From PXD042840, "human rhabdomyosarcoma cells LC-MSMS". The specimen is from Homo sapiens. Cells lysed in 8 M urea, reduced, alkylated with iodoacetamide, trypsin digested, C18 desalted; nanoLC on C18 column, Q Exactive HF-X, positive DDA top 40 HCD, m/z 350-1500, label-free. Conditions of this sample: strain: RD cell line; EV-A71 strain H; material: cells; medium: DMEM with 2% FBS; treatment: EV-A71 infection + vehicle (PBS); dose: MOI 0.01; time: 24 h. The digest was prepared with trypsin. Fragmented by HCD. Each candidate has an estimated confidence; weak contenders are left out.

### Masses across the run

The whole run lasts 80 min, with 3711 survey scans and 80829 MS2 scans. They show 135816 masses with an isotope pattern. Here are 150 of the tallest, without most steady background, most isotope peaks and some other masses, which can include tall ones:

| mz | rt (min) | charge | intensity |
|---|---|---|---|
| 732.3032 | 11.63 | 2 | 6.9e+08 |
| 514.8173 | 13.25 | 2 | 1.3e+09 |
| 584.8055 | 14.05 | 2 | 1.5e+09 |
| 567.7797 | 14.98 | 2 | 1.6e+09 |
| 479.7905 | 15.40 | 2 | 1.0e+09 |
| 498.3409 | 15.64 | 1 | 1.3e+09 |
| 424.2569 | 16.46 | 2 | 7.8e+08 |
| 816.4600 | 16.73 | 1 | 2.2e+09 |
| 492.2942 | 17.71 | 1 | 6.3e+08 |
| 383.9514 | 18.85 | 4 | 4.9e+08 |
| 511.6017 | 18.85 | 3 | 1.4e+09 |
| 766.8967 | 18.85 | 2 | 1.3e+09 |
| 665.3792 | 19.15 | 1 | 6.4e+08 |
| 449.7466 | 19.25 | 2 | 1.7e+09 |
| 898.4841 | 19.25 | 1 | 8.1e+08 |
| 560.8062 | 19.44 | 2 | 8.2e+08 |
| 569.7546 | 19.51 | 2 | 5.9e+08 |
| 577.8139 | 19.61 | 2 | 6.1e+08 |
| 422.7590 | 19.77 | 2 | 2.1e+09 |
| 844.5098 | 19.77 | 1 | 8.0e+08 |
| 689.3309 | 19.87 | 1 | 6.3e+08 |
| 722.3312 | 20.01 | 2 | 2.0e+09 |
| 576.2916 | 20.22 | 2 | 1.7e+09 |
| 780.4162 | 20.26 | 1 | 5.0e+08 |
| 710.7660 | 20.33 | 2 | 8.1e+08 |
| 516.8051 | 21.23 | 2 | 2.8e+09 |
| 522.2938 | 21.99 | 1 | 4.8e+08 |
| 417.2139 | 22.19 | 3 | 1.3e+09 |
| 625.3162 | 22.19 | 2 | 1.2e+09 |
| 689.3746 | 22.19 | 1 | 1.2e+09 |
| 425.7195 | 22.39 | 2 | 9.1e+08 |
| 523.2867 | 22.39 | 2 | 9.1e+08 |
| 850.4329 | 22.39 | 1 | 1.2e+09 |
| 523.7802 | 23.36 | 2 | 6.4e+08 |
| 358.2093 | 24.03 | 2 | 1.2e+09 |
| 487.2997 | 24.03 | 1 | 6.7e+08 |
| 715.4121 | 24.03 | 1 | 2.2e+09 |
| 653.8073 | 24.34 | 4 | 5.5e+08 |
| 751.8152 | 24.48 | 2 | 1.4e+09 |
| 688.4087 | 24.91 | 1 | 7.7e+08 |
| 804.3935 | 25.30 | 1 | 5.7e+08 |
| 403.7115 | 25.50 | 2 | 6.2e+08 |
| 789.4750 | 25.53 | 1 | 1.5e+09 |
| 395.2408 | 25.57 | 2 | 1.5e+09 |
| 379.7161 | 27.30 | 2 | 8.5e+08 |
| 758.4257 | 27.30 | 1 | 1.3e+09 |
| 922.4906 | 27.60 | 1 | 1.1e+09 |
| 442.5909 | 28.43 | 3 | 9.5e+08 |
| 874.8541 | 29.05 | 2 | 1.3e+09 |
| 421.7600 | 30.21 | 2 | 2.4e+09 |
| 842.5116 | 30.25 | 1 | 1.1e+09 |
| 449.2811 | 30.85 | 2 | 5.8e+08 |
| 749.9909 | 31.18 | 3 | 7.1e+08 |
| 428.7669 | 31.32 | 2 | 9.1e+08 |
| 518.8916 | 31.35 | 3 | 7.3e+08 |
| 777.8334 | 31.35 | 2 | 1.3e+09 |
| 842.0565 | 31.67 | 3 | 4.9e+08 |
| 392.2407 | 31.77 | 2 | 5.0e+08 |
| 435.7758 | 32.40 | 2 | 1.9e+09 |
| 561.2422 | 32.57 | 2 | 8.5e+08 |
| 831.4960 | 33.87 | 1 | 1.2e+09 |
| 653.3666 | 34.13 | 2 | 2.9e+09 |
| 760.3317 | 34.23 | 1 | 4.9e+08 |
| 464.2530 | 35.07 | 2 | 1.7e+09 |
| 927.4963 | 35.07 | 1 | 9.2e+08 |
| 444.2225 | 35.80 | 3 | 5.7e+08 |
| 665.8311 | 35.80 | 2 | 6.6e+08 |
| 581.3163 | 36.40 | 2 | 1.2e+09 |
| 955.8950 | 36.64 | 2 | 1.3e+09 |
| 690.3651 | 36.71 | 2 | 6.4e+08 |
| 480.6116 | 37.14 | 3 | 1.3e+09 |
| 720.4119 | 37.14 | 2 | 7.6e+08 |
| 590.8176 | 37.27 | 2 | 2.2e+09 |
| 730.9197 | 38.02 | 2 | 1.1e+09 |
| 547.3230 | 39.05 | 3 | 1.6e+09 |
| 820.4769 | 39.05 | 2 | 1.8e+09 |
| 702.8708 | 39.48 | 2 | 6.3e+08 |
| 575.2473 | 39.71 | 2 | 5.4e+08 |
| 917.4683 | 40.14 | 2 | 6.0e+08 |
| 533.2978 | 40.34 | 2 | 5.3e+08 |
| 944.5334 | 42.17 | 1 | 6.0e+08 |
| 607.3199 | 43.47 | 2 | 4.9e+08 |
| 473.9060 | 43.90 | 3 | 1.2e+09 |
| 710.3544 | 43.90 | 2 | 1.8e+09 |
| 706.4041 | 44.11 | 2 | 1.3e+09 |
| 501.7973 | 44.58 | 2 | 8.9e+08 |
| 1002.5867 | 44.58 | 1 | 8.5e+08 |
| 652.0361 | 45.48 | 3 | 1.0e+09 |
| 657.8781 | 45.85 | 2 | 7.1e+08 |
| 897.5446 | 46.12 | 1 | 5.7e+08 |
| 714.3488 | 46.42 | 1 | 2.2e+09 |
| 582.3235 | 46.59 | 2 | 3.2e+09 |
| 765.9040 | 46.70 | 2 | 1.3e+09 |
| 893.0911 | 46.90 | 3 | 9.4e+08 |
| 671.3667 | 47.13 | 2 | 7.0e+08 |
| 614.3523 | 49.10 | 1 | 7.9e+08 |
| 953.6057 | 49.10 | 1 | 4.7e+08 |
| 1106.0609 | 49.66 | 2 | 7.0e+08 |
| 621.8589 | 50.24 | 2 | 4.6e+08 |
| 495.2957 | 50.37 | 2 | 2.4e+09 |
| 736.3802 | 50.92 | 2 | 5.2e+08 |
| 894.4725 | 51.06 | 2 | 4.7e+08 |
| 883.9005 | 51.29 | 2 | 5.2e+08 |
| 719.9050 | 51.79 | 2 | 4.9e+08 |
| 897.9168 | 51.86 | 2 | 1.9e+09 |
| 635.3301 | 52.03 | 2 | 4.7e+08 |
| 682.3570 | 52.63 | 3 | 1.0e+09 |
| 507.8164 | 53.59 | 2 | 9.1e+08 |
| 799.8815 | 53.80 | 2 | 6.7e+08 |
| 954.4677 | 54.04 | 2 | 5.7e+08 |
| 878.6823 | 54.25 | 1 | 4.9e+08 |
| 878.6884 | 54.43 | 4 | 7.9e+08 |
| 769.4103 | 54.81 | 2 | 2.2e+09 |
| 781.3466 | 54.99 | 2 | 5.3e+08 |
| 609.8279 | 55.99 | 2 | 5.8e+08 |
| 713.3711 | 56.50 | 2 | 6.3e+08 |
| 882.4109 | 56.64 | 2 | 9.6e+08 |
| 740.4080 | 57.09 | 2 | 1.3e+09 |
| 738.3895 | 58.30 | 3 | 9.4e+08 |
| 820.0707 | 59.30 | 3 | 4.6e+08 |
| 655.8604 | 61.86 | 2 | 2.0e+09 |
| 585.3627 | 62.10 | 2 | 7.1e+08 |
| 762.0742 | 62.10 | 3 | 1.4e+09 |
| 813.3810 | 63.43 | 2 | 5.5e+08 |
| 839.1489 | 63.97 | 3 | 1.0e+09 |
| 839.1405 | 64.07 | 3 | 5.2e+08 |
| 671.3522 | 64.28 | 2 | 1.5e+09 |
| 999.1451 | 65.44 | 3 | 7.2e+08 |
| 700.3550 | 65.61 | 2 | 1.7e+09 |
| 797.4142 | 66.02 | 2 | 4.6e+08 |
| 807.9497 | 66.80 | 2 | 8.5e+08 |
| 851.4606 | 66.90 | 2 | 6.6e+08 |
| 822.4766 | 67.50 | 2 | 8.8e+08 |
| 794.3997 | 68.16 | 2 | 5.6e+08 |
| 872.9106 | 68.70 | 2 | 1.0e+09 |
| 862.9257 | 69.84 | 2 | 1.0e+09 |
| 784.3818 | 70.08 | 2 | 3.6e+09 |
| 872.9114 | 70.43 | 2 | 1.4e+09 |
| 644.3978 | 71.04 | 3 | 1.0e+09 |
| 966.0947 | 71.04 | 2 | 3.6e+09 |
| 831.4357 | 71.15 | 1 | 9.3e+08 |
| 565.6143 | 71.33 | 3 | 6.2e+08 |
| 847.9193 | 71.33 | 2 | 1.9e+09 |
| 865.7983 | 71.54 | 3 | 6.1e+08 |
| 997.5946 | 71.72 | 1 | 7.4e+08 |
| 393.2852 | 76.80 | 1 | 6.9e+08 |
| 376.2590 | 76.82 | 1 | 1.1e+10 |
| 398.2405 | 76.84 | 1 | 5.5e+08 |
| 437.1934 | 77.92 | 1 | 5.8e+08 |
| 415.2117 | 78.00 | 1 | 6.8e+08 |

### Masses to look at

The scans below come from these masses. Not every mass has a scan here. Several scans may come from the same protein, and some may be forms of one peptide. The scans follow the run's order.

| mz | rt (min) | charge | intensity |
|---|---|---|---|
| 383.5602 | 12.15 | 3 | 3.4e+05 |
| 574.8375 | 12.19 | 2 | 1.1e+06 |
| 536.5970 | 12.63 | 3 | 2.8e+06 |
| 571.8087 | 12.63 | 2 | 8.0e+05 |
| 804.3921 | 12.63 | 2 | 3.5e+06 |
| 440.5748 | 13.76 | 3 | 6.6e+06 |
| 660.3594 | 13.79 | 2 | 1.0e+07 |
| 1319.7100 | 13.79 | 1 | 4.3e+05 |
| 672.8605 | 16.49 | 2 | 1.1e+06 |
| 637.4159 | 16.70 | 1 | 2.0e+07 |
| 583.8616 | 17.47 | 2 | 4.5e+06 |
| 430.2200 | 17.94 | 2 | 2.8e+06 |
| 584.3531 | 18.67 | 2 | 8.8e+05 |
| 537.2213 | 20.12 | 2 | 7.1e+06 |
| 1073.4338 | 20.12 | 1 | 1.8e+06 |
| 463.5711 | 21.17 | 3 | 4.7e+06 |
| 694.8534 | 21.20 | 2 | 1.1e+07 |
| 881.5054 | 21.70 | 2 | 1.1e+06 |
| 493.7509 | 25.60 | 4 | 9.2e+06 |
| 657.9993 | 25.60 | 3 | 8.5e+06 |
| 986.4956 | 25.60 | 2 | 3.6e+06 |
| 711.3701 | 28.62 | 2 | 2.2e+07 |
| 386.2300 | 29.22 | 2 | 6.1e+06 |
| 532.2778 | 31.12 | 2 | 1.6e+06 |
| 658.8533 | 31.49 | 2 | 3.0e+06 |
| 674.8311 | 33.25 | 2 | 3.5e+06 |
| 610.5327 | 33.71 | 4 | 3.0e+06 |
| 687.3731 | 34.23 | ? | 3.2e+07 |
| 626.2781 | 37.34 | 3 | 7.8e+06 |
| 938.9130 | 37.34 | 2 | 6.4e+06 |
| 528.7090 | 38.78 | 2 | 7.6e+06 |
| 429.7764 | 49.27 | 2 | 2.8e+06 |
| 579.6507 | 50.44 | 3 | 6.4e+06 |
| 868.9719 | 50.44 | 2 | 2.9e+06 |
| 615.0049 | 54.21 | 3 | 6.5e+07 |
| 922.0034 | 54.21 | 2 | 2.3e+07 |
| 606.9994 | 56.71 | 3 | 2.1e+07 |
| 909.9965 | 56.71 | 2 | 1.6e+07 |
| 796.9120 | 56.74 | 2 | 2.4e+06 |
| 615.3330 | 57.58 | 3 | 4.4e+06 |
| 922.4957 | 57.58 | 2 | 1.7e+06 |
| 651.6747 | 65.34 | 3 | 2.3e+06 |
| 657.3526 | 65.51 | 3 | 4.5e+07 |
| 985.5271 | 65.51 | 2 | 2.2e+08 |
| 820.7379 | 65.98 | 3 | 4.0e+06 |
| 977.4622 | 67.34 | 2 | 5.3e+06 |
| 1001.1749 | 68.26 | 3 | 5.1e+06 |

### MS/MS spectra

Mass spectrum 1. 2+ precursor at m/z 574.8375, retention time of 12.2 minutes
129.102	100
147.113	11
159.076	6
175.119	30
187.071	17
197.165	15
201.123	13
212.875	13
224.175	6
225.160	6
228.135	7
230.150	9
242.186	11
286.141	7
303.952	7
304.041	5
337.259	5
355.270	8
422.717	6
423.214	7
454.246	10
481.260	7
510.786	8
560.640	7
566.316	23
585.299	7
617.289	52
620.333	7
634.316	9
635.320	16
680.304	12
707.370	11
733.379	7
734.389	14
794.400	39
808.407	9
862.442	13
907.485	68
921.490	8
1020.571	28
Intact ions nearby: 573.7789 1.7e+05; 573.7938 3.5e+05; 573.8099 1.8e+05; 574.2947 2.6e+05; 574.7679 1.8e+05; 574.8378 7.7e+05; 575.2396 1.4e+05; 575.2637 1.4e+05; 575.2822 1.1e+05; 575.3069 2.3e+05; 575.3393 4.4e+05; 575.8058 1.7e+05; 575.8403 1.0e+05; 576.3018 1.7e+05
Possible identities:
- KLLSSSETKR	0.99
Protein: Metastasis-associated protein MTA1 (MTA1, Q13330)
Ions assigned:
175.119 y1
201.123 int LS
224.175 b2-H2O
225.160 b2-NH3
230.150 int TK
242.186 b2
337.259 b3-H2O
355.270 b3
454.246 y8^2+
510.786 y9^2+
566.316 p-NH3^2+
620.333 y5
707.370 y6
794.400 y7
907.485 y8
1020.571 y9

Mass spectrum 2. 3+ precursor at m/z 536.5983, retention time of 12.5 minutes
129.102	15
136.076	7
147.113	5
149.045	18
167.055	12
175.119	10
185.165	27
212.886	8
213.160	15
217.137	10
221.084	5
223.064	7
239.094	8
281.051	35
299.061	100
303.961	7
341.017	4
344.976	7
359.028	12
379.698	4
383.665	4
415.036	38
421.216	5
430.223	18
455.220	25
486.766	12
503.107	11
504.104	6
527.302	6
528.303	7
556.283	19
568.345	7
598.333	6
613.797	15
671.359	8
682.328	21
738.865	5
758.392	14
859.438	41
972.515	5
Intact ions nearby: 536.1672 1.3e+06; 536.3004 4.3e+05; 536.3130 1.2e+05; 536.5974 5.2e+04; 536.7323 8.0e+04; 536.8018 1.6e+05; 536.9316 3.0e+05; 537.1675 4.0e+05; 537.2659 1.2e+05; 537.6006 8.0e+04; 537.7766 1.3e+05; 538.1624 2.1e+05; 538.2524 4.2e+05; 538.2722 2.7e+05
Possible identities:
- MLHDNRNEPTQPR	0.99
Protein: Isoform 2 of PDZ and LIM domain protein 3 (PDLIM3, Q53GG5-2) (or a close relative)
Ions assigned:
175.119 y1
217.137 a2
421.216 y7^2+
455.220 y11^3+
556.283 y9^2+
598.333 y5
613.797 y10^2+
682.328 y11^2+
738.865 y12^2+

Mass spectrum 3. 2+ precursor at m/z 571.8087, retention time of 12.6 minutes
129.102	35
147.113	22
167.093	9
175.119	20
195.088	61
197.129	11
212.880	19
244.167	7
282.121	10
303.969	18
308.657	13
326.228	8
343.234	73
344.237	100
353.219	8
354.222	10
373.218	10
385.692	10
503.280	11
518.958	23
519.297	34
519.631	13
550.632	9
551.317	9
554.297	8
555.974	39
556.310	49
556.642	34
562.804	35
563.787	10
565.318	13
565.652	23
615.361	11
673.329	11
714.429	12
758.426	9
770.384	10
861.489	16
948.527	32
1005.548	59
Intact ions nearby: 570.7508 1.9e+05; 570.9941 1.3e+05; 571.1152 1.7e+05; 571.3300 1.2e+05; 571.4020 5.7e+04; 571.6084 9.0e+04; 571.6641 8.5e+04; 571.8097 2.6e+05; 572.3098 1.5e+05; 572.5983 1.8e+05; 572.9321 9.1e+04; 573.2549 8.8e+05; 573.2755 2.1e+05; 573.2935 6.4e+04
Possible identities:
- HGSFVNKPTR	0.99
Protein: SHC-transforming protein 1 (SHC1, P29353)
Ions assigned:
167.093 a2
175.119 y1
195.088 b2
282.121 b3
373.218 y3
503.280 y9^2+
562.804 p-H2O^2+
615.361 y5
714.429 y6
770.384 b7
861.489 y7
948.527 y8
1005.548 y9

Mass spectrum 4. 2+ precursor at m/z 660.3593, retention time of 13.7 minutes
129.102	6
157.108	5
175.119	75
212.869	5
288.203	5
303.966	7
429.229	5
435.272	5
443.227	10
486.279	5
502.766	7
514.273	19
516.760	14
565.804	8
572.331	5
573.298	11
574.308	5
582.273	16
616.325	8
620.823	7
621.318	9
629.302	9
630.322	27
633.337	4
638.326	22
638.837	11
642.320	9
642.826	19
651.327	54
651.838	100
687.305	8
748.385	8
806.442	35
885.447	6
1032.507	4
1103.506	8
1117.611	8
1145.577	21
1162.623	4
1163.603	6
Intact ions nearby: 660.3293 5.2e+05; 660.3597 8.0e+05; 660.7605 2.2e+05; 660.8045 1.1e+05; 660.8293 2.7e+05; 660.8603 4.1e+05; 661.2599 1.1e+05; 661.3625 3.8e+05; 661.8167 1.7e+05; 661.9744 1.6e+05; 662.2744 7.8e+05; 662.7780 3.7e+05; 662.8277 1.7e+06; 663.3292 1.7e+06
Possible identities:
- ATGQRPHHFLR	0.99
Protein: Tryptophan--tRNA ligase, cytoplasmic (WARS1, P23381)
Ions assigned:
157.108 y1-H2O
175.119 y1
288.203 y2
435.272 y3
443.227 b8^2+
486.279 a5
514.273 b5
516.760 b9^2+
565.804 y9-NH3^2+
572.331 y4
573.298 b10^2+
574.308 y9^2+
616.325 y10-NH3^2+
651.838 p-NH3^2+
748.385 b7
806.442 y6
885.447 b8
1032.507 b9

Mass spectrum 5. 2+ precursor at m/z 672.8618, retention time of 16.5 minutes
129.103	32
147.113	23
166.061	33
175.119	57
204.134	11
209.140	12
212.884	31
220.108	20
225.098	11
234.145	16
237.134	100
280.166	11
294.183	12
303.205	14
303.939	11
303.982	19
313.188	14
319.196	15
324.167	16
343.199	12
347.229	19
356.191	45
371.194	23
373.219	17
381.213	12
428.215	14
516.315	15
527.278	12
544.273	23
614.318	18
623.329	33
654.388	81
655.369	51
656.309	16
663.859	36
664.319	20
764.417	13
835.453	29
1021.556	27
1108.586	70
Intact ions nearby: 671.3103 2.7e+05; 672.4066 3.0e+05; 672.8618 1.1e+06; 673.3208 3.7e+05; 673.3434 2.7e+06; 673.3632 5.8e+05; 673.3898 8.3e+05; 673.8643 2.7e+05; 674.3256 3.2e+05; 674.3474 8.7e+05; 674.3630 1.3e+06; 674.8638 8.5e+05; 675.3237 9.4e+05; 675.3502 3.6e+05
Possible identities:
- VHSSVASATSVATK	0.99
Protein: Ornithine aminotransferase, mitochondrial (OAT, P04181)
Ions assigned:
129.103 y1-H2O
147.113 y1
209.140 a2
237.134 b2
319.196 y3
324.167 b3
614.318 y13-H2O^2+
623.329 y13^2+
663.859 p-H2O^2+
764.417 y8
835.453 y9
1021.556 y11
1108.586 y12

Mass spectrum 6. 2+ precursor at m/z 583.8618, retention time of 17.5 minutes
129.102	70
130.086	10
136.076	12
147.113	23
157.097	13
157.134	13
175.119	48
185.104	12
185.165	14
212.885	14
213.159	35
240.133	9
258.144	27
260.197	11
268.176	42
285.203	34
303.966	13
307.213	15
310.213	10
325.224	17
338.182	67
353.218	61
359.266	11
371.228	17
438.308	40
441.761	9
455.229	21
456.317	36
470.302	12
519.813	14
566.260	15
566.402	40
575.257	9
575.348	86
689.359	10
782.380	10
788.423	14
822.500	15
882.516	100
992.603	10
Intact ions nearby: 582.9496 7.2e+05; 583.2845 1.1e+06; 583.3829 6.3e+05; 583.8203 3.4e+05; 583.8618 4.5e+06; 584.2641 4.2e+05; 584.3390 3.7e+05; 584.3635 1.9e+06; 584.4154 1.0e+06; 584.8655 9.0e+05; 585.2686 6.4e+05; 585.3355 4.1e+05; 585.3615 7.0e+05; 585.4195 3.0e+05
Possible identities:
- KRPNNLVIGR	0.90
Protein: Ribosome production factor 2 homolog (RPF2, Q9H7B2)
Ions assigned:
175.119 y1
185.165 int LV-CO
213.159 int LV
268.176 b2-NH3
285.203 b2
441.761 y8^2+
519.813 y9^2+
575.348 p-NH3^2+
822.500 b7
882.516 y8
992.603 b9

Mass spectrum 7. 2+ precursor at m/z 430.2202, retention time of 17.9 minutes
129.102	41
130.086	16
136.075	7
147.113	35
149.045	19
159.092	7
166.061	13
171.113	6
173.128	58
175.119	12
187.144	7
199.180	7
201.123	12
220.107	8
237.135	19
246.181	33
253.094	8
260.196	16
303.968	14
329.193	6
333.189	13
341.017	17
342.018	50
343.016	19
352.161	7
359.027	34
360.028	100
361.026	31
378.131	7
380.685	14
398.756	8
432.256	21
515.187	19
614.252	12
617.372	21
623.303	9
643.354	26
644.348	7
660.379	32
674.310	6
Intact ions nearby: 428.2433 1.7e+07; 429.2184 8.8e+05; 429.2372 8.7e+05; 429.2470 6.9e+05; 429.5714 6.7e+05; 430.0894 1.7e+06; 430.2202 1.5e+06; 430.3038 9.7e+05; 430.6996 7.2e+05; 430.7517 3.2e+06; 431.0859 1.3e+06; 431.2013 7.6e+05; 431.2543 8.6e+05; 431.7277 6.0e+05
Possible identities:
- VHDFDVK	0.99
Protein: RNA polymerase-associated protein RTF1 homolog (RTF1, Q92541)
Ions assigned:
129.102 y1-H2O
130.086 y1-NH3
147.113 y1
237.135 b2
246.181 y2
352.161 b3
380.685 y6^2+
614.252 b5
623.303 y5

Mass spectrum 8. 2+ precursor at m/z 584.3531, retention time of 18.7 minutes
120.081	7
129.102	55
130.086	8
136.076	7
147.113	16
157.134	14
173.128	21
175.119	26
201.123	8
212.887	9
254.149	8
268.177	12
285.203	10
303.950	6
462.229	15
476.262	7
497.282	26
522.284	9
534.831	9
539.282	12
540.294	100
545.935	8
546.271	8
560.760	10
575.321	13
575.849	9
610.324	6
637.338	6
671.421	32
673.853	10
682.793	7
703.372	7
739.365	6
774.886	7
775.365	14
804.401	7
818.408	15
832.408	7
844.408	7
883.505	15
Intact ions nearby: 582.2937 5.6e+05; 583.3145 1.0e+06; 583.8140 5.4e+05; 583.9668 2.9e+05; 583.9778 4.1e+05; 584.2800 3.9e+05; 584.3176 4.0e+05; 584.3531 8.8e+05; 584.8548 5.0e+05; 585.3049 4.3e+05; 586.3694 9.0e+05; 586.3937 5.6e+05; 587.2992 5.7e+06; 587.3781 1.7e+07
Relative to scan 6, the neutral mass is about 0.98 Da heavier. Shared peaks include that scan's b2 and y1. Moved by the same mass: that scan's y8 to 883.505.
Possible identities:
- KRPN(+0.98)NLVIGR	0.50
Protein: Ribosome production factor 2 homolog (RPF2, Q9H7B2), if the peptide is right
Ions assigned:
175.119 y1
268.177 b2-NH3
285.203 b2
497.282 b4
539.282 int PN(+0.98)NLV
671.421 y6
883.505 y8

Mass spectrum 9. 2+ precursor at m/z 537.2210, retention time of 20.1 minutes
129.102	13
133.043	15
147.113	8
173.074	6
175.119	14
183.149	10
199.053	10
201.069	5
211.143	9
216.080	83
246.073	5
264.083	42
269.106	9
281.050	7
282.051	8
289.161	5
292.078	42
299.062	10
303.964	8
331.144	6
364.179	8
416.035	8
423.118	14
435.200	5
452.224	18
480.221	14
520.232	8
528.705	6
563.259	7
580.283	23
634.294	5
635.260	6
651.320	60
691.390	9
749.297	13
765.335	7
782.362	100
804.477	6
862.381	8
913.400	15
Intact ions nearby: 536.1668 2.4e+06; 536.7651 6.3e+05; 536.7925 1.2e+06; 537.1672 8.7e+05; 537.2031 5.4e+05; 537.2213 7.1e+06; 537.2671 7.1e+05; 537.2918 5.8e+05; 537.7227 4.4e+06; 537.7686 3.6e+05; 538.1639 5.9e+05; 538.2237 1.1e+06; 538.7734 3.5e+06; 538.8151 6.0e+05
Possible identities:
- C(+57.02)MMAQYNR	0.99
Protein: Stress-induced-phosphoprotein 1 (STIP1, P31948)
Ions assigned:
133.043 a1
175.119 y1
264.083 a2
289.161 y2
292.078 b2
331.144 int MAQ
423.118 b3
435.200 y3-NH3
452.224 y3
528.705 p-NH3^2+
563.259 y4-NH3
580.283 y4
634.294 y5-NH3
651.320 y5
765.335 y6-NH3
782.362 y6
913.400 y7

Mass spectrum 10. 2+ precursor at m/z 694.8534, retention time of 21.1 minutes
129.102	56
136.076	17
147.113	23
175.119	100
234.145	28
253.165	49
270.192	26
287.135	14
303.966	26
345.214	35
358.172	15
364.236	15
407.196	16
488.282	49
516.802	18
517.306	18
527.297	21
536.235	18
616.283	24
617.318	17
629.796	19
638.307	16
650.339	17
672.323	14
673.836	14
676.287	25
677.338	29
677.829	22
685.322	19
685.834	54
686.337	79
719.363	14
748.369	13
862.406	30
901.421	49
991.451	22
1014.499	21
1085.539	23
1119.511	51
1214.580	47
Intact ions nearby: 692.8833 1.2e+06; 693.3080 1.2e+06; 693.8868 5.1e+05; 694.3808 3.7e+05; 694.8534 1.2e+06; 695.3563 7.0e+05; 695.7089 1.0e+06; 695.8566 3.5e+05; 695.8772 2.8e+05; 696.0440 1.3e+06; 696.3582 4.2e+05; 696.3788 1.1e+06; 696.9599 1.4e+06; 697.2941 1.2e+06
Possible identities:
- LRQENMELAER	0.99
Protein: Alpha-taxilin (TXLNA, P40222)
Ions assigned:
175.119 y1
253.165 b2-NH3
270.192 b2
287.135 y2-NH3
358.172 y3-NH3
488.282 y4
527.297 b4
617.318 y5
629.796 y10-NH3^2+
638.307 y10^2+
686.337 p-NH3^2+
748.369 y6
862.406 y7
901.421 b7
991.451 y8
1014.499 b8
1085.539 b9
1119.511 y9
1214.580 b10

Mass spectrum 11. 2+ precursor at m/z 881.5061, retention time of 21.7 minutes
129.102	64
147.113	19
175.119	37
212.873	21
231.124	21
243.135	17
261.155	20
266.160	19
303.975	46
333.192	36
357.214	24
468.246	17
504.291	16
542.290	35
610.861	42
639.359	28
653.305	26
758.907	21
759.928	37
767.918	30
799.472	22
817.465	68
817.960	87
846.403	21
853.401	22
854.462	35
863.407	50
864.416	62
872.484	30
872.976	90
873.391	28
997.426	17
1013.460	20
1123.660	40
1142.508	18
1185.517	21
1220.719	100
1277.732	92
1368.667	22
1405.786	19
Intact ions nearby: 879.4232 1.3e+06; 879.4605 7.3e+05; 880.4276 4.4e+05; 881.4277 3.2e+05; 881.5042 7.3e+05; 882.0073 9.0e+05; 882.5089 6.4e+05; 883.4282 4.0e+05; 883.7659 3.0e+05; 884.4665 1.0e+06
Possible identities:
- KVEQGPPGGIGTAAVRPK	0.99
Protein: Muscular LMNA-interacting protein (MLIP, Q5VWP3)
Ions assigned:
129.102 y1-H2O
147.113 y1
357.214 b3
468.246 b4-NH3
542.290 b5
610.861 y13^2+
639.359 y14^2+
758.907 y16-H2O^2+
759.928 b16^2+
767.918 y16^2+
799.472 y8
817.465 y17^2+
817.960 y17^2+ isotope
872.484 p-H2O^2+
872.976 p-NH3^2+
1123.660 y12
1220.719 y13
1277.732 y14
1405.786 y15

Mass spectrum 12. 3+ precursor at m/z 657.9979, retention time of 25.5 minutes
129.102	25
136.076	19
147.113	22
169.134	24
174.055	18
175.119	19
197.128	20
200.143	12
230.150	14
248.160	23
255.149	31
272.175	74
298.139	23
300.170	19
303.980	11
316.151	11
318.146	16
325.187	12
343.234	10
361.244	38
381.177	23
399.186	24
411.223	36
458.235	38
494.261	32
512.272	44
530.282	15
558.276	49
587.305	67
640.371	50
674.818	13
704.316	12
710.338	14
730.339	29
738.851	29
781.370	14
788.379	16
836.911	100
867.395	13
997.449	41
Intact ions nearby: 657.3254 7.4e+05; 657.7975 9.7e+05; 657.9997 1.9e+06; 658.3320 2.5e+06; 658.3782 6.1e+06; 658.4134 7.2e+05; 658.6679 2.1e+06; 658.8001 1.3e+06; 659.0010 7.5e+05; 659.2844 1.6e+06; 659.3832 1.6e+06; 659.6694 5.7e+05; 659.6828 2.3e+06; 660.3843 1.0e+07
Possible identities:
- WLPVQESSTDDKKPGER	0.90
Protein: Signal peptidase complex subunit 1 (SPCS1, Q9Y6A9)
Ions assigned:
175.119 y1
272.175 a2
300.170 b2
325.187 int PVQ
458.235 y4
558.276 y10-NH3^2+
674.818 y12^2+
730.339 y13-NH3^2+
738.851 y13^2+
788.379 y14^2+
836.911 y15^2+

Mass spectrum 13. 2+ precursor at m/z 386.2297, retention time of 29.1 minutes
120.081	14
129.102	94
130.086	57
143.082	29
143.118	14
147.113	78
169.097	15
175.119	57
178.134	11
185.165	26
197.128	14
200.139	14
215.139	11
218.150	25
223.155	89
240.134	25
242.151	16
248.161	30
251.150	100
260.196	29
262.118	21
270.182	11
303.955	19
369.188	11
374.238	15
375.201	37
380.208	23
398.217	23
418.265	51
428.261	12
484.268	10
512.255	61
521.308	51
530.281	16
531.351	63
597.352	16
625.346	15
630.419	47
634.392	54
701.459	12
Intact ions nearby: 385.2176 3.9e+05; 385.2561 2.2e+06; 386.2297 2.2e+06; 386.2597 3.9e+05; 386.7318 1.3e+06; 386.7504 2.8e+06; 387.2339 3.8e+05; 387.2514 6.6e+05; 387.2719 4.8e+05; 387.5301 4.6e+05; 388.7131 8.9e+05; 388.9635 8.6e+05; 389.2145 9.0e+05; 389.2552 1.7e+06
Possible identities:
- GPRSNLK	0.45
Protein: Caspase recruitment domain-containing protein 10 (CARD10, Q9BWT7), if the peptide is right
Ions assigned:
129.102 y1-H2O
130.086 y1-NH3
147.113 y1
260.196 y2
374.238 y3
380.208 b4-H2O
398.217 b4
512.255 b5
625.346 b6
Probably mixed in: AAVIGLTK, 2+, precursor 386.75. Ions: b2 143.082, b3 242.151, y2 248.161, y4 418.265, y5 531.351, y6 630.419, y7 701.459

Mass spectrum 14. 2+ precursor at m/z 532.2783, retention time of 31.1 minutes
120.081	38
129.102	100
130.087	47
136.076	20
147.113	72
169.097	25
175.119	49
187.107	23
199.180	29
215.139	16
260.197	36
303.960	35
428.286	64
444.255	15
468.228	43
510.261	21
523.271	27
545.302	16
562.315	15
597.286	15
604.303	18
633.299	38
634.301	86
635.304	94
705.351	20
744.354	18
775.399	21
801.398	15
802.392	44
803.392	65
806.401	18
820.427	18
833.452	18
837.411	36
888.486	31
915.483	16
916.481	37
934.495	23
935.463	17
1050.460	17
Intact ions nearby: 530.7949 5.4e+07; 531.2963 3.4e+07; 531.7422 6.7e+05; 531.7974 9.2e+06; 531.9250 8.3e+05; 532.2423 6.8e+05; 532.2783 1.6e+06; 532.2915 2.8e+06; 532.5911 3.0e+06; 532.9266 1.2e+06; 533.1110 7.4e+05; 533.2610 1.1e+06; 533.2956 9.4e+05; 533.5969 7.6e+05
Possible identities:
- FLRGC(+57.02)APSR	0.98
Protein: Thioredoxin reductase 2, mitochondrial (TXNRD2, Q9NNW7)
Ions assigned:
120.081 F immonium
175.119 y1
523.271 p-H2O^2+
634.301 b5
705.351 b6
802.392 b7
803.392 y7
916.481 y8

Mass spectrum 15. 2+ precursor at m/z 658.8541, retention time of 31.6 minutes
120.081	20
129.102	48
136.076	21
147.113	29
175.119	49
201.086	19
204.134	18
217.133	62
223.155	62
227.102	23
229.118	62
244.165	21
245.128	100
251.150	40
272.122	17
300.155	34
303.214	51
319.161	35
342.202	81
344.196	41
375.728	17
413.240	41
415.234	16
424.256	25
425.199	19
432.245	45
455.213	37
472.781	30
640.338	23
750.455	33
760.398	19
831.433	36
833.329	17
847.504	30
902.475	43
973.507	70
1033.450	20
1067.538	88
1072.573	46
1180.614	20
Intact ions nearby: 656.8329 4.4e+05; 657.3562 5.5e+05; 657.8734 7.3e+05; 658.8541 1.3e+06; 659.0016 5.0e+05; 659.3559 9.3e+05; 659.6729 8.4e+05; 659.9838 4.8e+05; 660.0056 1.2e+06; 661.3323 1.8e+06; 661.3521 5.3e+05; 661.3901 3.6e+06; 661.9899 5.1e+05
Possible identities:
- PFVAAANIDDKR	0.99
Protein: Isoform 2 of PDZ and LIM domain protein 3 (PDLIM3, Q53GG5-2) (or a close relative)
Ions assigned:
120.081 F immonium
175.119 y1
217.133 a2
245.128 b2
303.214 y2
344.196 b3
415.234 b4
760.398 y6
831.433 y7
902.475 y8
973.507 y9
1072.573 y10

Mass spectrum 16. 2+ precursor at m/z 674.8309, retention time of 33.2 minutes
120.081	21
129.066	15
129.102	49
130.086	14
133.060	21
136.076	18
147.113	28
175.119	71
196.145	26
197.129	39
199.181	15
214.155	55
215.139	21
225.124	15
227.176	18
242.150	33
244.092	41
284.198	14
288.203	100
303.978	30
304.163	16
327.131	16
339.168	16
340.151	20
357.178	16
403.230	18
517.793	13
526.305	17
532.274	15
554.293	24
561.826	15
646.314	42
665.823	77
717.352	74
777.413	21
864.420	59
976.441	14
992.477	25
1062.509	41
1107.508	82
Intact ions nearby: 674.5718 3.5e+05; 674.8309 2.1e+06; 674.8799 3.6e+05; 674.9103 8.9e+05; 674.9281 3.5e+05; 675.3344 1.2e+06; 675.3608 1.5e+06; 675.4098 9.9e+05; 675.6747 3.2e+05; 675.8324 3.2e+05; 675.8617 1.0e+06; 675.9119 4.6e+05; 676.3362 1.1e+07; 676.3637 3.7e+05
Possible identities:
- QIDQFANEVER	0.99
Protein: Dehydrogenase/reductase SDR family member 6 (BDH2, Q9BUT1)
Ions assigned:
120.081 F immonium
175.119 y1
214.155 a2
225.124 b2-NH3
242.150 b2
244.092 int DQ
304.163 y2
339.168 b3-H2O
340.151 b3-NH3
357.178 b3
403.230 y3
532.274 y4
646.314 y5
665.823 p-H2O^2+
717.352 y6
864.420 y7
992.477 y8
1107.508 y9

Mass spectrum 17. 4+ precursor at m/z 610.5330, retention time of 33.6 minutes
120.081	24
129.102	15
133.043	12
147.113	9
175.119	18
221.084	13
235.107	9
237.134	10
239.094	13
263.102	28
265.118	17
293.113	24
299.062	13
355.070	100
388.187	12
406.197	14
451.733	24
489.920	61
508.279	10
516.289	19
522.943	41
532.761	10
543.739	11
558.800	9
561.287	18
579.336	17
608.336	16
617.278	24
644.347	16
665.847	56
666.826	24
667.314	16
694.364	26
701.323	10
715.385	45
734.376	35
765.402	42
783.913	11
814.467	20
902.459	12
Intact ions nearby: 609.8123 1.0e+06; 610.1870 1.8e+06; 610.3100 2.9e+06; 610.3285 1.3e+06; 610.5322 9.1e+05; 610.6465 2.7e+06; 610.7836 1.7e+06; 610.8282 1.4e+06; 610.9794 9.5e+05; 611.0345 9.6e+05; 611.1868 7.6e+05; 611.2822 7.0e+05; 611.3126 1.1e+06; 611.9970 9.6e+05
Possible identities:
- DKYRHPEC(+57.02)FVC(+57.02)ADC(+57.02)NLNLK	0.60
Protein: Isoform 2 of PDZ and LIM domain protein 3 (PDLIM3, Q53GG5-2) (or a close relative), if the peptide is right
Ions assigned:
120.081 F immonium
129.102 y1-H2O
133.043 C(cam) immonium
147.113 y1
543.739 b8^2+
617.278 b9^2+

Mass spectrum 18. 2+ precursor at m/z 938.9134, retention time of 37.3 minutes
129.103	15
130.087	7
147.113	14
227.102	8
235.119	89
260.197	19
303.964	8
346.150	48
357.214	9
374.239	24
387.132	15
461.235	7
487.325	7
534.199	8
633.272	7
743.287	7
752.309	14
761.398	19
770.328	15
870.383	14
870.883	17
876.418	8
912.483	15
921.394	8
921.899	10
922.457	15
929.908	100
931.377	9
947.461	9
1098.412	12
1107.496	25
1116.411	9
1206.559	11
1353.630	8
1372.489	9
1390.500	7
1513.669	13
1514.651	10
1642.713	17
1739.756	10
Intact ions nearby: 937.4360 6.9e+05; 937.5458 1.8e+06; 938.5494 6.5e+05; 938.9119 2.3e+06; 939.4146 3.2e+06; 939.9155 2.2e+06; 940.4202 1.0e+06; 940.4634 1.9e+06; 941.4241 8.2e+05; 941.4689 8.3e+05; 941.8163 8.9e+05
Possible identities:
- HPEC(+57.02)FVC(+57.02)ADC(+57.02)NLNLK	0.99
Protein: Isoform 2 of PDZ and LIM domain protein 3 (PDLIM3, Q53GG5-2) (or a close relative)
Ions assigned:
129.103 y1-H2O
130.087 y1-NH3
147.113 y1
227.102 int PE
235.119 b2
260.197 y2
346.150 b3-H2O
357.214 y3-NH3
374.239 y3
387.132 int PEC(+57.02)
487.325 y4
534.199 int PEC(+57.02)F
633.272 int PEC(+57.02)FV
743.287 b12-H2O^2+
761.398 y6
770.328 b6
870.383 y14^2+
870.883 y14^2+ isotope
876.418 y7
929.908 p-H2O^2+
947.461 y8
1098.412 b9-H2O
1107.496 y9
1206.559 y10
1353.630 y11
1372.489 b11-H2O
1390.500 b11
1513.669 y12
1642.713 y13
1739.756 y14

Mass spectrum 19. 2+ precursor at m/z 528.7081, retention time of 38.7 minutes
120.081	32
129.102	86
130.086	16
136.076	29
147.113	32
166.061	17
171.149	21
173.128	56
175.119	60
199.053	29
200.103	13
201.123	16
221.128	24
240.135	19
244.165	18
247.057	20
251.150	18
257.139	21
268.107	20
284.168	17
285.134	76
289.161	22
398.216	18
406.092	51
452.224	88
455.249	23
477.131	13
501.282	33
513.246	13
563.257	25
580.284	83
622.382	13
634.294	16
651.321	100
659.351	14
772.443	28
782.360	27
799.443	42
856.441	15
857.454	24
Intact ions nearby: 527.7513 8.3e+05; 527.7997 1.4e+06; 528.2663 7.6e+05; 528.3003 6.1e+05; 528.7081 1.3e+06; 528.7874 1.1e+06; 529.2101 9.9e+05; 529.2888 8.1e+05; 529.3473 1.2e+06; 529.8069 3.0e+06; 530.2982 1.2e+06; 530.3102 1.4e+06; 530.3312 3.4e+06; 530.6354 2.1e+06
Relative to scan 9, the neutral mass is about 17.03 Da lighter. Recurring here: scan 9's y1, y2, y3, y4, y5 and y6. Shifted by that mass: scan 9's b3 to 406.092.
Possible identities:
- C(+39.99)MMAQYNR	0.75
Protein: Stress-induced-phosphoprotein 1 (STIP1, P31948), if the peptide is right
Ions assigned:
136.076 Y immonium
175.119 y1
200.103 int AQ
247.057 a2
289.161 y2
406.092 b3
452.224 y3
477.131 b4
563.257 y4-NH3
580.284 y4
634.294 y5-NH3
651.321 y5
782.360 y6

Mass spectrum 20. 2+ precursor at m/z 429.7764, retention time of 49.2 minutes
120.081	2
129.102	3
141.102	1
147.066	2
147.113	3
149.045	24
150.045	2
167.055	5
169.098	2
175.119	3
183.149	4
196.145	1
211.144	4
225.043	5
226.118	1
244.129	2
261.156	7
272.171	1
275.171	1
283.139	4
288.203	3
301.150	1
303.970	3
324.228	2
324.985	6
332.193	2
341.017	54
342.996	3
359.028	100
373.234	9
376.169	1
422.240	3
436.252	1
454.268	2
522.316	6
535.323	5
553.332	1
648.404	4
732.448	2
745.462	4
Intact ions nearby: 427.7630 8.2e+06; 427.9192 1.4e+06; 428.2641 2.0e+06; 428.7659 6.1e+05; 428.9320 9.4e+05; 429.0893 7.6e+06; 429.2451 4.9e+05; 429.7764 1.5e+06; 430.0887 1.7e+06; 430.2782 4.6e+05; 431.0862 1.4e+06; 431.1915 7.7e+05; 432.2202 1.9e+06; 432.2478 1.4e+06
Possible identities:
- IPLIFQK	0.90
Protein: Rho GTPase-activating protein 18 (ARHGAP18, Q8N392)
Ions assigned:
120.081 F immonium
129.102 y1-H2O
147.113 y1
183.149 a2
211.144 b2
275.171 y2
324.228 b3
373.234 y6^2+
422.240 y3
535.323 y4
648.404 y5
745.462 y6

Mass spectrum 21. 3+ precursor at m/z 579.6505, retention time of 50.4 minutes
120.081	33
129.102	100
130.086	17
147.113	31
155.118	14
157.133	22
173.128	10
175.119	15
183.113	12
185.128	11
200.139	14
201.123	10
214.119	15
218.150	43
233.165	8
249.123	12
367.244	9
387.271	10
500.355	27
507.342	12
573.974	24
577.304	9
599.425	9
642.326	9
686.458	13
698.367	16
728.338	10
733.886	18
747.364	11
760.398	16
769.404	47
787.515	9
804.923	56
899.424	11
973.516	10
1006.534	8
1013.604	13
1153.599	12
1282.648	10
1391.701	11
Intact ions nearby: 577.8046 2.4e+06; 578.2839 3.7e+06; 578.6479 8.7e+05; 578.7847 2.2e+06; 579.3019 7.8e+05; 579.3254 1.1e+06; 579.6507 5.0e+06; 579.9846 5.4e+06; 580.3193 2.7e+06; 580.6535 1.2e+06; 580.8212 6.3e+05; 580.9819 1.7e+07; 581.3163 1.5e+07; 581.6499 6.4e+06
Possible identities:
- KAAALEFLNRFEEAK	0.99
Protein: Stress-induced-phosphoprotein 1 (STIP1, P31948)
Ions assigned:
120.081 F immonium
129.102 y1-H2O
130.086 y1-NH3
147.113 y1
157.133 int AL-CO
183.113 b2-NH3
185.128 int AL
200.139 b2
201.123 y2-NH3
214.119 int AAA
218.150 y2
573.974 p-NH3^3+
577.304 y9^2+
698.367 y11^2+
733.886 y12^2+
760.398 b13^2+
769.404 y13^2+
804.923 y14^2+
1006.534 y8
1153.599 y9
1282.648 y10

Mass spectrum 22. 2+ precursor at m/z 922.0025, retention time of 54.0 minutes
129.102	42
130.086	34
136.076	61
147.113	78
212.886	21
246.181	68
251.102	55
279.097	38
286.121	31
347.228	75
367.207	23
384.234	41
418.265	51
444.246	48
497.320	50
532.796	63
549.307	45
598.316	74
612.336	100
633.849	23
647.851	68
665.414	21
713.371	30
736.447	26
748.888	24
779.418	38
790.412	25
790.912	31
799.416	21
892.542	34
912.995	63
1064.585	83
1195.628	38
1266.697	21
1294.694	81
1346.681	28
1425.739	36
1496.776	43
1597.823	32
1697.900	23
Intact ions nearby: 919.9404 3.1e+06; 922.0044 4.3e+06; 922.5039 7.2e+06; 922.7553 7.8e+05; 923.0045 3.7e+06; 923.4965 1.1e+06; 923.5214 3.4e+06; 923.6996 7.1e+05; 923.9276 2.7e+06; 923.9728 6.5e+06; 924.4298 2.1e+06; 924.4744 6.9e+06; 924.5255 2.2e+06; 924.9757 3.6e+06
Possible identities:
- LNRLPAAGVGDMVMATVK	0.99
Protein: Large ribosomal subunit protein uL14 (RPL23, P62829)
Ions assigned:
129.102 y1-H2O
130.086 y1-NH3
147.113 y1
246.181 y2
347.228 y3
367.207 b3-NH3
384.234 b3
418.265 y4
497.320 b4
532.796 b11^2+
549.307 y5
598.316 b12^2+
647.851 b13^2+
665.414 b6
713.371 b14^2+
736.447 b7
748.888 b15^2+
779.418 y7
790.412 b16-H2O^2+
790.912 b16-H2O^2+ isotope
799.416 b16^2+
892.542 b9
912.995 p-H2O^2+
1064.585 b11
1195.628 b12
1266.697 a13
1294.694 b13
1346.681 y14
1425.739 b14
1496.776 b15
1597.823 b16

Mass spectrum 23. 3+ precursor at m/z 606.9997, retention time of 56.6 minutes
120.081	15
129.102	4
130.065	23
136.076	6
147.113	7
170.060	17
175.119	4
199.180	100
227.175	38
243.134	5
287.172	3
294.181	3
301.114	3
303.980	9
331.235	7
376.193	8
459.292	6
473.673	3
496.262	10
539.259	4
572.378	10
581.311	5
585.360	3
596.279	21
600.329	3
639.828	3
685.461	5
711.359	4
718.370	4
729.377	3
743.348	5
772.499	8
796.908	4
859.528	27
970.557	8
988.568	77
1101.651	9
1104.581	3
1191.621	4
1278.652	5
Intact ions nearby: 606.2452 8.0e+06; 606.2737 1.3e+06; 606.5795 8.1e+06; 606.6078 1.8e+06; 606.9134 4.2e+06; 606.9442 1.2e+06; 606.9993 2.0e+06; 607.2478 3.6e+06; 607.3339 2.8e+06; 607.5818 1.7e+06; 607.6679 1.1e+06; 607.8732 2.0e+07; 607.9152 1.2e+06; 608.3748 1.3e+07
Possible identities:
- ILGSGISSSSVLHGMVFK	0.90
Protein: T-complex protein 1 subunit theta (CCT8, P50990)
Ions assigned:
120.081 F immonium
129.102 y1-H2O
147.113 y1
199.180 a2
227.175 b2
294.181 y2
581.311 y5
639.828 y12^2+
718.370 y6
796.908 y16^2+
1104.581 y10
1191.621 y11
1278.652 y12

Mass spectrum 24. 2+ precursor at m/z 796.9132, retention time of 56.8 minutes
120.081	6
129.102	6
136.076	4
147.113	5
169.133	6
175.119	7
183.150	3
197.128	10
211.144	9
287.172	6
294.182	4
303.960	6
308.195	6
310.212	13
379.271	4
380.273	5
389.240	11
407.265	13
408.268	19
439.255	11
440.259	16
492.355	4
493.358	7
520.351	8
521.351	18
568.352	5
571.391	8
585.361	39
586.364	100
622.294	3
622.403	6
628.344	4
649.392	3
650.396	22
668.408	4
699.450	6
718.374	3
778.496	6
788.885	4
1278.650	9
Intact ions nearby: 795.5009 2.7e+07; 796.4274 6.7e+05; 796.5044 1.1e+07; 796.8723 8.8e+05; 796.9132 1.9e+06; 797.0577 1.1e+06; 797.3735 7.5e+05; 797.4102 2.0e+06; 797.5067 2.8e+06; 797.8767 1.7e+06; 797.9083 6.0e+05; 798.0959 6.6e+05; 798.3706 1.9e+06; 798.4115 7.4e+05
Compared with scan 23, the neutral mass is about 226.17 Da lighter. The two peak together, so the shorter may have broken off the longer in the ion source. The peaks in common include scan 23's y1, y2, y6 and y12.
Possible identities:
- GSGISSSSVLHGMVFK	0.70
Protein: T-complex protein 1 subunit theta (CCT8, P50990), if the peptide is right
Ions assigned:
120.081 F immonium
129.102 y1-H2O
147.113 y1
294.182 y2
718.374 y6
1278.650 y12

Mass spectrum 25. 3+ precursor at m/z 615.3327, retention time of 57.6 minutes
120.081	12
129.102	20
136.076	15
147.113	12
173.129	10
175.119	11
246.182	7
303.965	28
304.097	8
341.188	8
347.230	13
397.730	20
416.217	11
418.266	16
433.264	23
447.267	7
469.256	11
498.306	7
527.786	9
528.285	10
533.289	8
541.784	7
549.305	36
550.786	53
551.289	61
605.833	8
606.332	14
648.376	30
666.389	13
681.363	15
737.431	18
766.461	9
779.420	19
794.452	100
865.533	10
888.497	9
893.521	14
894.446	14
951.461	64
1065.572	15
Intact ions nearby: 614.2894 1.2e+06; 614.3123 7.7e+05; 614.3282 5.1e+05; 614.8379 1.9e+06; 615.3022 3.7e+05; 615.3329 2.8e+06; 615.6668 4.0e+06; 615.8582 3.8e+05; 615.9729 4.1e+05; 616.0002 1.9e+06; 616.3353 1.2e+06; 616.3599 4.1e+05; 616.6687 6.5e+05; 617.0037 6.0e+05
Against scan 22, the neutral mass is about 0.99 Da heavier. The peaks in common include that scan's y1, y2, y3, y4, y5 and y7. Moved by the same mass: that scan's b4 to 498.306, b6 to 666.389, b7 to 737.431, b9 to 893.521, b11 to 1065.572.
Possible identities:
- LN(+0.98)RLPAAGVGDMVMATVK	0.95
Protein: Large ribosomal subunit protein uL14 (RPL23, P62829)
Ions assigned:
129.102 y1-H2O
147.113 y1
246.182 y2
304.097 int GDM
347.230 y3
397.730 b8^2+
418.266 y4
447.267 b9^2+
498.306 b4
533.289 b11^2+
549.305 y5
648.376 y6
666.389 b6
737.431 b7
766.461 a8
779.420 y7
794.452 b8
865.533 a9
893.521 b9
894.446 y8
951.461 y9
1065.572 b11

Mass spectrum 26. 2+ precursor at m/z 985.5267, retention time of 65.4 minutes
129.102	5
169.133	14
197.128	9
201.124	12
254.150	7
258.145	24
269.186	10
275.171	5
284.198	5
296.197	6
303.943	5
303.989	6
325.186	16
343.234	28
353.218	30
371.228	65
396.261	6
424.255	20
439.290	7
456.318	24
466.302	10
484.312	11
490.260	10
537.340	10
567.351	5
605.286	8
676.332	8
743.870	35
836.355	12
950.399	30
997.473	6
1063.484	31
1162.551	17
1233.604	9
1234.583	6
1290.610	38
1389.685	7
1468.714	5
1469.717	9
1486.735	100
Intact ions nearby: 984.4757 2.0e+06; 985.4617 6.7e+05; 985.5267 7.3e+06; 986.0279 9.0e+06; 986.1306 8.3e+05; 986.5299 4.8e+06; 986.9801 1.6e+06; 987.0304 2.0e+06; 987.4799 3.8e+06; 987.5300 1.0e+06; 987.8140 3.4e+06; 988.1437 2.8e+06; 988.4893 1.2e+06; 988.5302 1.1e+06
Possible identities:
- ISLGLPVGAVINC(+57.02)ADNTGAK	0.99
Protein: Large ribosomal subunit protein uL14 (RPL23, P62829)
Ions assigned:
129.102 y1-H2O
169.133 int PV-CO
197.128 int PV
201.124 b2
254.150 int PVG
258.145 y3-NH3
275.171 y3
284.198 int LGL
296.197 b3-H2O
325.186 int PVGA
343.234 a4
353.218 b4-H2O
371.228 b4
424.255 int PVGAV
456.318 a5
466.302 b5-H2O
484.312 b5
490.260 y5
537.340 int PVGAVI
605.286 y6
676.332 y7
743.870 y15^2+
836.355 y8
950.399 y9
1063.484 y10
1162.551 y11
1290.610 y13
1389.685 y14
1468.714 y15-H2O
1469.717 y15-NH3
1486.735 y15

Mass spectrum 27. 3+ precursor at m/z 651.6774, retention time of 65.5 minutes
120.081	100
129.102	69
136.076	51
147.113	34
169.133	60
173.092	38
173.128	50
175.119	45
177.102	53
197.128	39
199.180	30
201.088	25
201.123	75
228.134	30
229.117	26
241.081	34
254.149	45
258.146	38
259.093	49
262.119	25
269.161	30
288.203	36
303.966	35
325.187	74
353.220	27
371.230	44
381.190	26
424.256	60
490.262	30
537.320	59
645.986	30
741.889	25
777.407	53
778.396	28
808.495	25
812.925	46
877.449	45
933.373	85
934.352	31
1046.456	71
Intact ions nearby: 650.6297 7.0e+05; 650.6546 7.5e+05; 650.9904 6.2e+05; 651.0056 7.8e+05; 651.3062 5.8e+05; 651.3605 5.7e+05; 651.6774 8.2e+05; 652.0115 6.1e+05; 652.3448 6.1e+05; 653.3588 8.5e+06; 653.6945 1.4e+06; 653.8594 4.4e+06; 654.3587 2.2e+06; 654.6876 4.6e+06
Possible identities:
- ISLGLPVGAVIN(-17.03)C(+57.02)ADNTGAK	0.35
Protein: Large ribosomal subunit protein uL14 (RPL23, P62829), if the peptide is right
Ions assigned:
129.102 y1-H2O
147.113 y1
173.128 a2
201.123 b2
228.134 int VGA
254.149 int PVG
258.146 y3-NH3
325.187 int PVGA
353.220 b4-H2O
371.230 b4
424.256 int PVGAV
490.262 y5
808.495 b9
933.373 y9
1046.456 y10

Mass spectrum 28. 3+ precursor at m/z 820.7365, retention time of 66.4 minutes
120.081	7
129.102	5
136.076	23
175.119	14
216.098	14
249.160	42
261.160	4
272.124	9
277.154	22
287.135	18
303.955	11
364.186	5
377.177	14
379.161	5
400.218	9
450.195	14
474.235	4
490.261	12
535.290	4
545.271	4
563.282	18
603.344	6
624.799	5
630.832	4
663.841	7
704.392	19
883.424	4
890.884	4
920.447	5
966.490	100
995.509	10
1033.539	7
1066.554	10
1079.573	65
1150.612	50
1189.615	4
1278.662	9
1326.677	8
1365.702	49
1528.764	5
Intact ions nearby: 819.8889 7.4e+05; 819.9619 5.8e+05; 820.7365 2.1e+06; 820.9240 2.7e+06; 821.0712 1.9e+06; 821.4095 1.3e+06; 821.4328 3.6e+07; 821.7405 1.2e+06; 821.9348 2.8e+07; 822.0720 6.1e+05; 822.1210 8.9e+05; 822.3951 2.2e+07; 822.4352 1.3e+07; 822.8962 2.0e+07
Possible identities:
- DGVFLYFEDNAGVIVN(+0.98)NKGEMK	0.40
- DGVFLYFEDNAGVIVNN(+0.98)KGEMK	0.40
Protein: Large ribosomal subunit protein uL14 (RPL23, P62829), if the peptide is right
Ions assigned for the leading candidate:
120.081 F immonium
129.102 y1-H2O
136.076 Y immonium
272.124 b3
630.832 y12^2+
883.424 y16^2+
920.447 y8
1033.539 y9
1189.615 y11

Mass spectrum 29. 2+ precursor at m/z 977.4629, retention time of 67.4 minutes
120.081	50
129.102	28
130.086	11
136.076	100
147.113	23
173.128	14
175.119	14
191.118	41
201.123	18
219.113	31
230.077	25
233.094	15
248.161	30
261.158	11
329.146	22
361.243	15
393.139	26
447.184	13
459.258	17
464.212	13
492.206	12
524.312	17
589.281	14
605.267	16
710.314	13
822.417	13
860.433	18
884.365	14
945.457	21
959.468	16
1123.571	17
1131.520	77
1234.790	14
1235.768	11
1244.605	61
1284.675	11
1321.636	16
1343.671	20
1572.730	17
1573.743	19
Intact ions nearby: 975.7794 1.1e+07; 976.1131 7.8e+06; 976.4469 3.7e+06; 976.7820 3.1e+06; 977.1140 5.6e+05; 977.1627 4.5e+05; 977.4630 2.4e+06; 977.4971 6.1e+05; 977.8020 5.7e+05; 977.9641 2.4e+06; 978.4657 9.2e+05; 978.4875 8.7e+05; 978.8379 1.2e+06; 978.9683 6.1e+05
Possible identities:
- AFYN(+0.98)NVLGEYEEYITK	0.65
- AFYNN(+0.98)VLGEYEEYITK	0.35
Protein: Ornithine aminotransferase, mitochondrial (OAT, P04181)
Ions assigned for the leading candidate:
120.081 F immonium
129.102 y1-H2O
130.086 y1-NH3
136.076 Y immonium
147.113 y1
191.118 a2
219.113 b2
230.077 int N(+0.98)N
248.161 y2
329.146 int N(+0.98)NV
361.243 y3
393.139 int YN(+0.98)N
492.206 int YN(+0.98)NV
524.312 y4
710.314 b6
945.457 y7
1131.520 y9
1244.605 y10
1343.671 y11
1572.730 y13
1573.743 y13 isotope

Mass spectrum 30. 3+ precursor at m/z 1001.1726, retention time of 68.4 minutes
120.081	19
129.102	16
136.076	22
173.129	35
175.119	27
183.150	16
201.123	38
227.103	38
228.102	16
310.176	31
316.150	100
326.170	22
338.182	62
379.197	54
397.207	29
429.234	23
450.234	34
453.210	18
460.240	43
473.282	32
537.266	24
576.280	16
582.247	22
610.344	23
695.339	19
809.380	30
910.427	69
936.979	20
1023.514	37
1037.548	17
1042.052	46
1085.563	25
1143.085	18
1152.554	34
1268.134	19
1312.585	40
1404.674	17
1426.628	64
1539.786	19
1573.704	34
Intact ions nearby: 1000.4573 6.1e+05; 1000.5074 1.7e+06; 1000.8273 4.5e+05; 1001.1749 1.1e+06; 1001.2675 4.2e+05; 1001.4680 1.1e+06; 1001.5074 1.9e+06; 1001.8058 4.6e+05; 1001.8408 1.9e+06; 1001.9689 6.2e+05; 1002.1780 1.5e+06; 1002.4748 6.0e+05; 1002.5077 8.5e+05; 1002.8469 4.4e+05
Possible identities:
- (-17.03)-QVVSASYNSPIGLYSTSNIQDALHGQLR	0.90
Protein: Isoform 2 of PDZ and LIM domain protein 3 (PDLIM3, Q53GG5-2) (or a close relative)
Ions assigned:
136.076 Y immonium
175.119 y1
310.176 b3
379.197 b4-H2O
397.207 b4
450.234 b5-H2O
473.282 y4
537.266 b6-H2O
610.344 y5
936.979 y17^2+
1037.548 y9
1042.052 y19^2+
1085.563 y20^2+
1539.786 y14

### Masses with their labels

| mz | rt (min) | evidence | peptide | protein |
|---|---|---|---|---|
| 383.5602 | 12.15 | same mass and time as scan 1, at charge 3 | KLLSSSETKR | MTA1 |
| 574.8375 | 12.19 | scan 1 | KLLSSSETKR | MTA1 |
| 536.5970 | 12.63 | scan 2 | MLHDNRNEPTQPR | PDLIM3 (or a close relative) |
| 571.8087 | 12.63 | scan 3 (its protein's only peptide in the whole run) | HGSFVNKPTR | SHC1 (rests on one peptide) |
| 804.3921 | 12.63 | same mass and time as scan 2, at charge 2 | MLHDNRNEPTQPR | PDLIM3 (or a close relative) |
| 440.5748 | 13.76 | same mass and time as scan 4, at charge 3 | ATGQRPHHFLR | WARS1 |
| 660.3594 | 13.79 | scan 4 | ATGQRPHHFLR | WARS1 |
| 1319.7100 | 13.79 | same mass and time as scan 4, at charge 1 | ATGQRPHHFLR | WARS1 |
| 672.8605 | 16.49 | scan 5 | VHSSVASATSVATK | OAT |
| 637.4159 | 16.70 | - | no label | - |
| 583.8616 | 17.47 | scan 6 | KRPNNLVIGR | RPF2 |
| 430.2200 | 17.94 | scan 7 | VHDFDVK | RTF1 |
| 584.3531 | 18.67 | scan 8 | KRPN(+0.98)NLVIGR (uncertain) | RPF2, if the peptide is right |
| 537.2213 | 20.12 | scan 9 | C(+57.02)MMAQYNR | STIP1 |
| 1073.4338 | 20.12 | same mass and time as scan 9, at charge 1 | C(+57.02)MMAQYNR | STIP1 |
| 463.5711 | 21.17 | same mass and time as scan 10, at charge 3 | LRQENMELAER | TXLNA |
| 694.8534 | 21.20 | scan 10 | LRQENMELAER | TXLNA |
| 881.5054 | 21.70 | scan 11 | KVEQGPPGGIGTAAVRPK | MLIP |
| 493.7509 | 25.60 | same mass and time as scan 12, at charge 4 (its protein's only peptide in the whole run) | WLPVQESSTDDKKPGER | SPCS1 (rests on one peptide) |
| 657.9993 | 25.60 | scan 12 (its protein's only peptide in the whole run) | WLPVQESSTDDKKPGER | SPCS1 (rests on one peptide) |
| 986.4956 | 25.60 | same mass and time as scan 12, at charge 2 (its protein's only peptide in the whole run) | WLPVQESSTDDKKPGER | SPCS1 (rests on one peptide) |
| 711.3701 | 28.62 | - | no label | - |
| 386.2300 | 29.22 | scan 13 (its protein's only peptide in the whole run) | GPRSNLK (only a guess) | CARD10, if the peptide is right (rests on one peptide) |
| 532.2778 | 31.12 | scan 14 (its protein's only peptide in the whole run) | FLRGC(+57.02)APSR | TXNRD2 (rests on one peptide) |
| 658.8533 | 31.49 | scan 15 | PFVAAANIDDKR | PDLIM3 (or a close relative) |
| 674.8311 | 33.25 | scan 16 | QIDQFANEVER | BDH2 |
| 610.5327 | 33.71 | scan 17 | DKYRHPEC(+57.02)FVC(+57.02)ADC(+57.02)NLNLK (uncertain) | PDLIM3 (or a close relative), if the peptide is right |
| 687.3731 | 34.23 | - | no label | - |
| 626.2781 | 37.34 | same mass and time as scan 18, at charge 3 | HPEC(+57.02)FVC(+57.02)ADC(+57.02)NLNLK | PDLIM3 (or a close relative) |
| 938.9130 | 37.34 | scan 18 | HPEC(+57.02)FVC(+57.02)ADC(+57.02)NLNLK | PDLIM3 (or a close relative) |
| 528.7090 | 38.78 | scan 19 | C(+39.99)MMAQYNR (uncertain) | STIP1, if the peptide is right |
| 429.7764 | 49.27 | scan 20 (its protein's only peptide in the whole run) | IPLIFQK | ARHGAP18 (rests on one peptide) |
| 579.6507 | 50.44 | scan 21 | KAAALEFLNRFEEAK | STIP1 |
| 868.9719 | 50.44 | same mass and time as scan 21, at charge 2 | KAAALEFLNRFEEAK | STIP1 |
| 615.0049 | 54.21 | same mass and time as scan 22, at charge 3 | LNRLPAAGVGDMVMATVK | RPL23 |
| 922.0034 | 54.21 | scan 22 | LNRLPAAGVGDMVMATVK | RPL23 |
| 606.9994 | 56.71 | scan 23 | ILGSGISSSSVLHGMVFK | CCT8 |
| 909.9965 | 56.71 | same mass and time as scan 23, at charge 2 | ILGSGISSSSVLHGMVFK | CCT8 |
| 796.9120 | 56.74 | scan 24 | GSGISSSSVLHGMVFK (uncertain) | CCT8, if the peptide is right |
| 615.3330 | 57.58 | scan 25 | LN(+0.98)RLPAAGVGDMVMATVK | RPL23 |
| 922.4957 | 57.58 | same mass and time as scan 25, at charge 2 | LN(+0.98)RLPAAGVGDMVMATVK | RPL23 |
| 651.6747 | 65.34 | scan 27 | ISLGLPVGAVIN(-17.03)C(+57.02)ADNTGAK (only a guess) | RPL23, if the peptide is right |
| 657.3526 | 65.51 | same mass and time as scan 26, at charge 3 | ISLGLPVGAVINC(+57.02)ADNTGAK | RPL23 |
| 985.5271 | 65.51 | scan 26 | ISLGLPVGAVINC(+57.02)ADNTGAK | RPL23 |
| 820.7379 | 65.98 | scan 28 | DGVFLYFEDNAGVIVN(+0.98)NKGEMK (only a guess) | RPL23, if the peptide is right |
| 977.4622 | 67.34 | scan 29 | AFYN(+0.98)NVLGEYEEYITK (site uncertain) | OAT |
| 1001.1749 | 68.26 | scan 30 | (-17.03)-QVVSASYNSPIGLYSTSNIQDALHGQLR | PDLIM3 (or a close relative) |

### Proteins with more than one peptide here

- Scans 2, 15, 18 and 30: 4 peptides of Isoform 2 of PDZ and LIM domain protein 3 (PDLIM3, Q53GG5-2). These scans cover residues 125-164, 188-200 and 266-280 of its 316 residues. Each could also come from a close relative. Scan 17 may belong here too.
- Scans 5 and 29: 2 peptides of Ornithine aminotransferase, mitochondrial (OAT, P04181). These scans cover residues 18-31 and 114-129 of its 439 residues.
- Scans 9 and 21: 2 peptides of Stress-induced-phosphoprotein 1 (STIP1, P31948). These scans cover residues 78-92 and 471-478 of its 543 residues. Scan 19 may belong here too.
- Scans 22, 25 and 26: 2 peptides of Large ribosomal subunit protein uL14 (RPL23, P62829). These scans cover residues 16-35 and 49-66 of its 140 residues. Scans 27 and 28 may belong here too.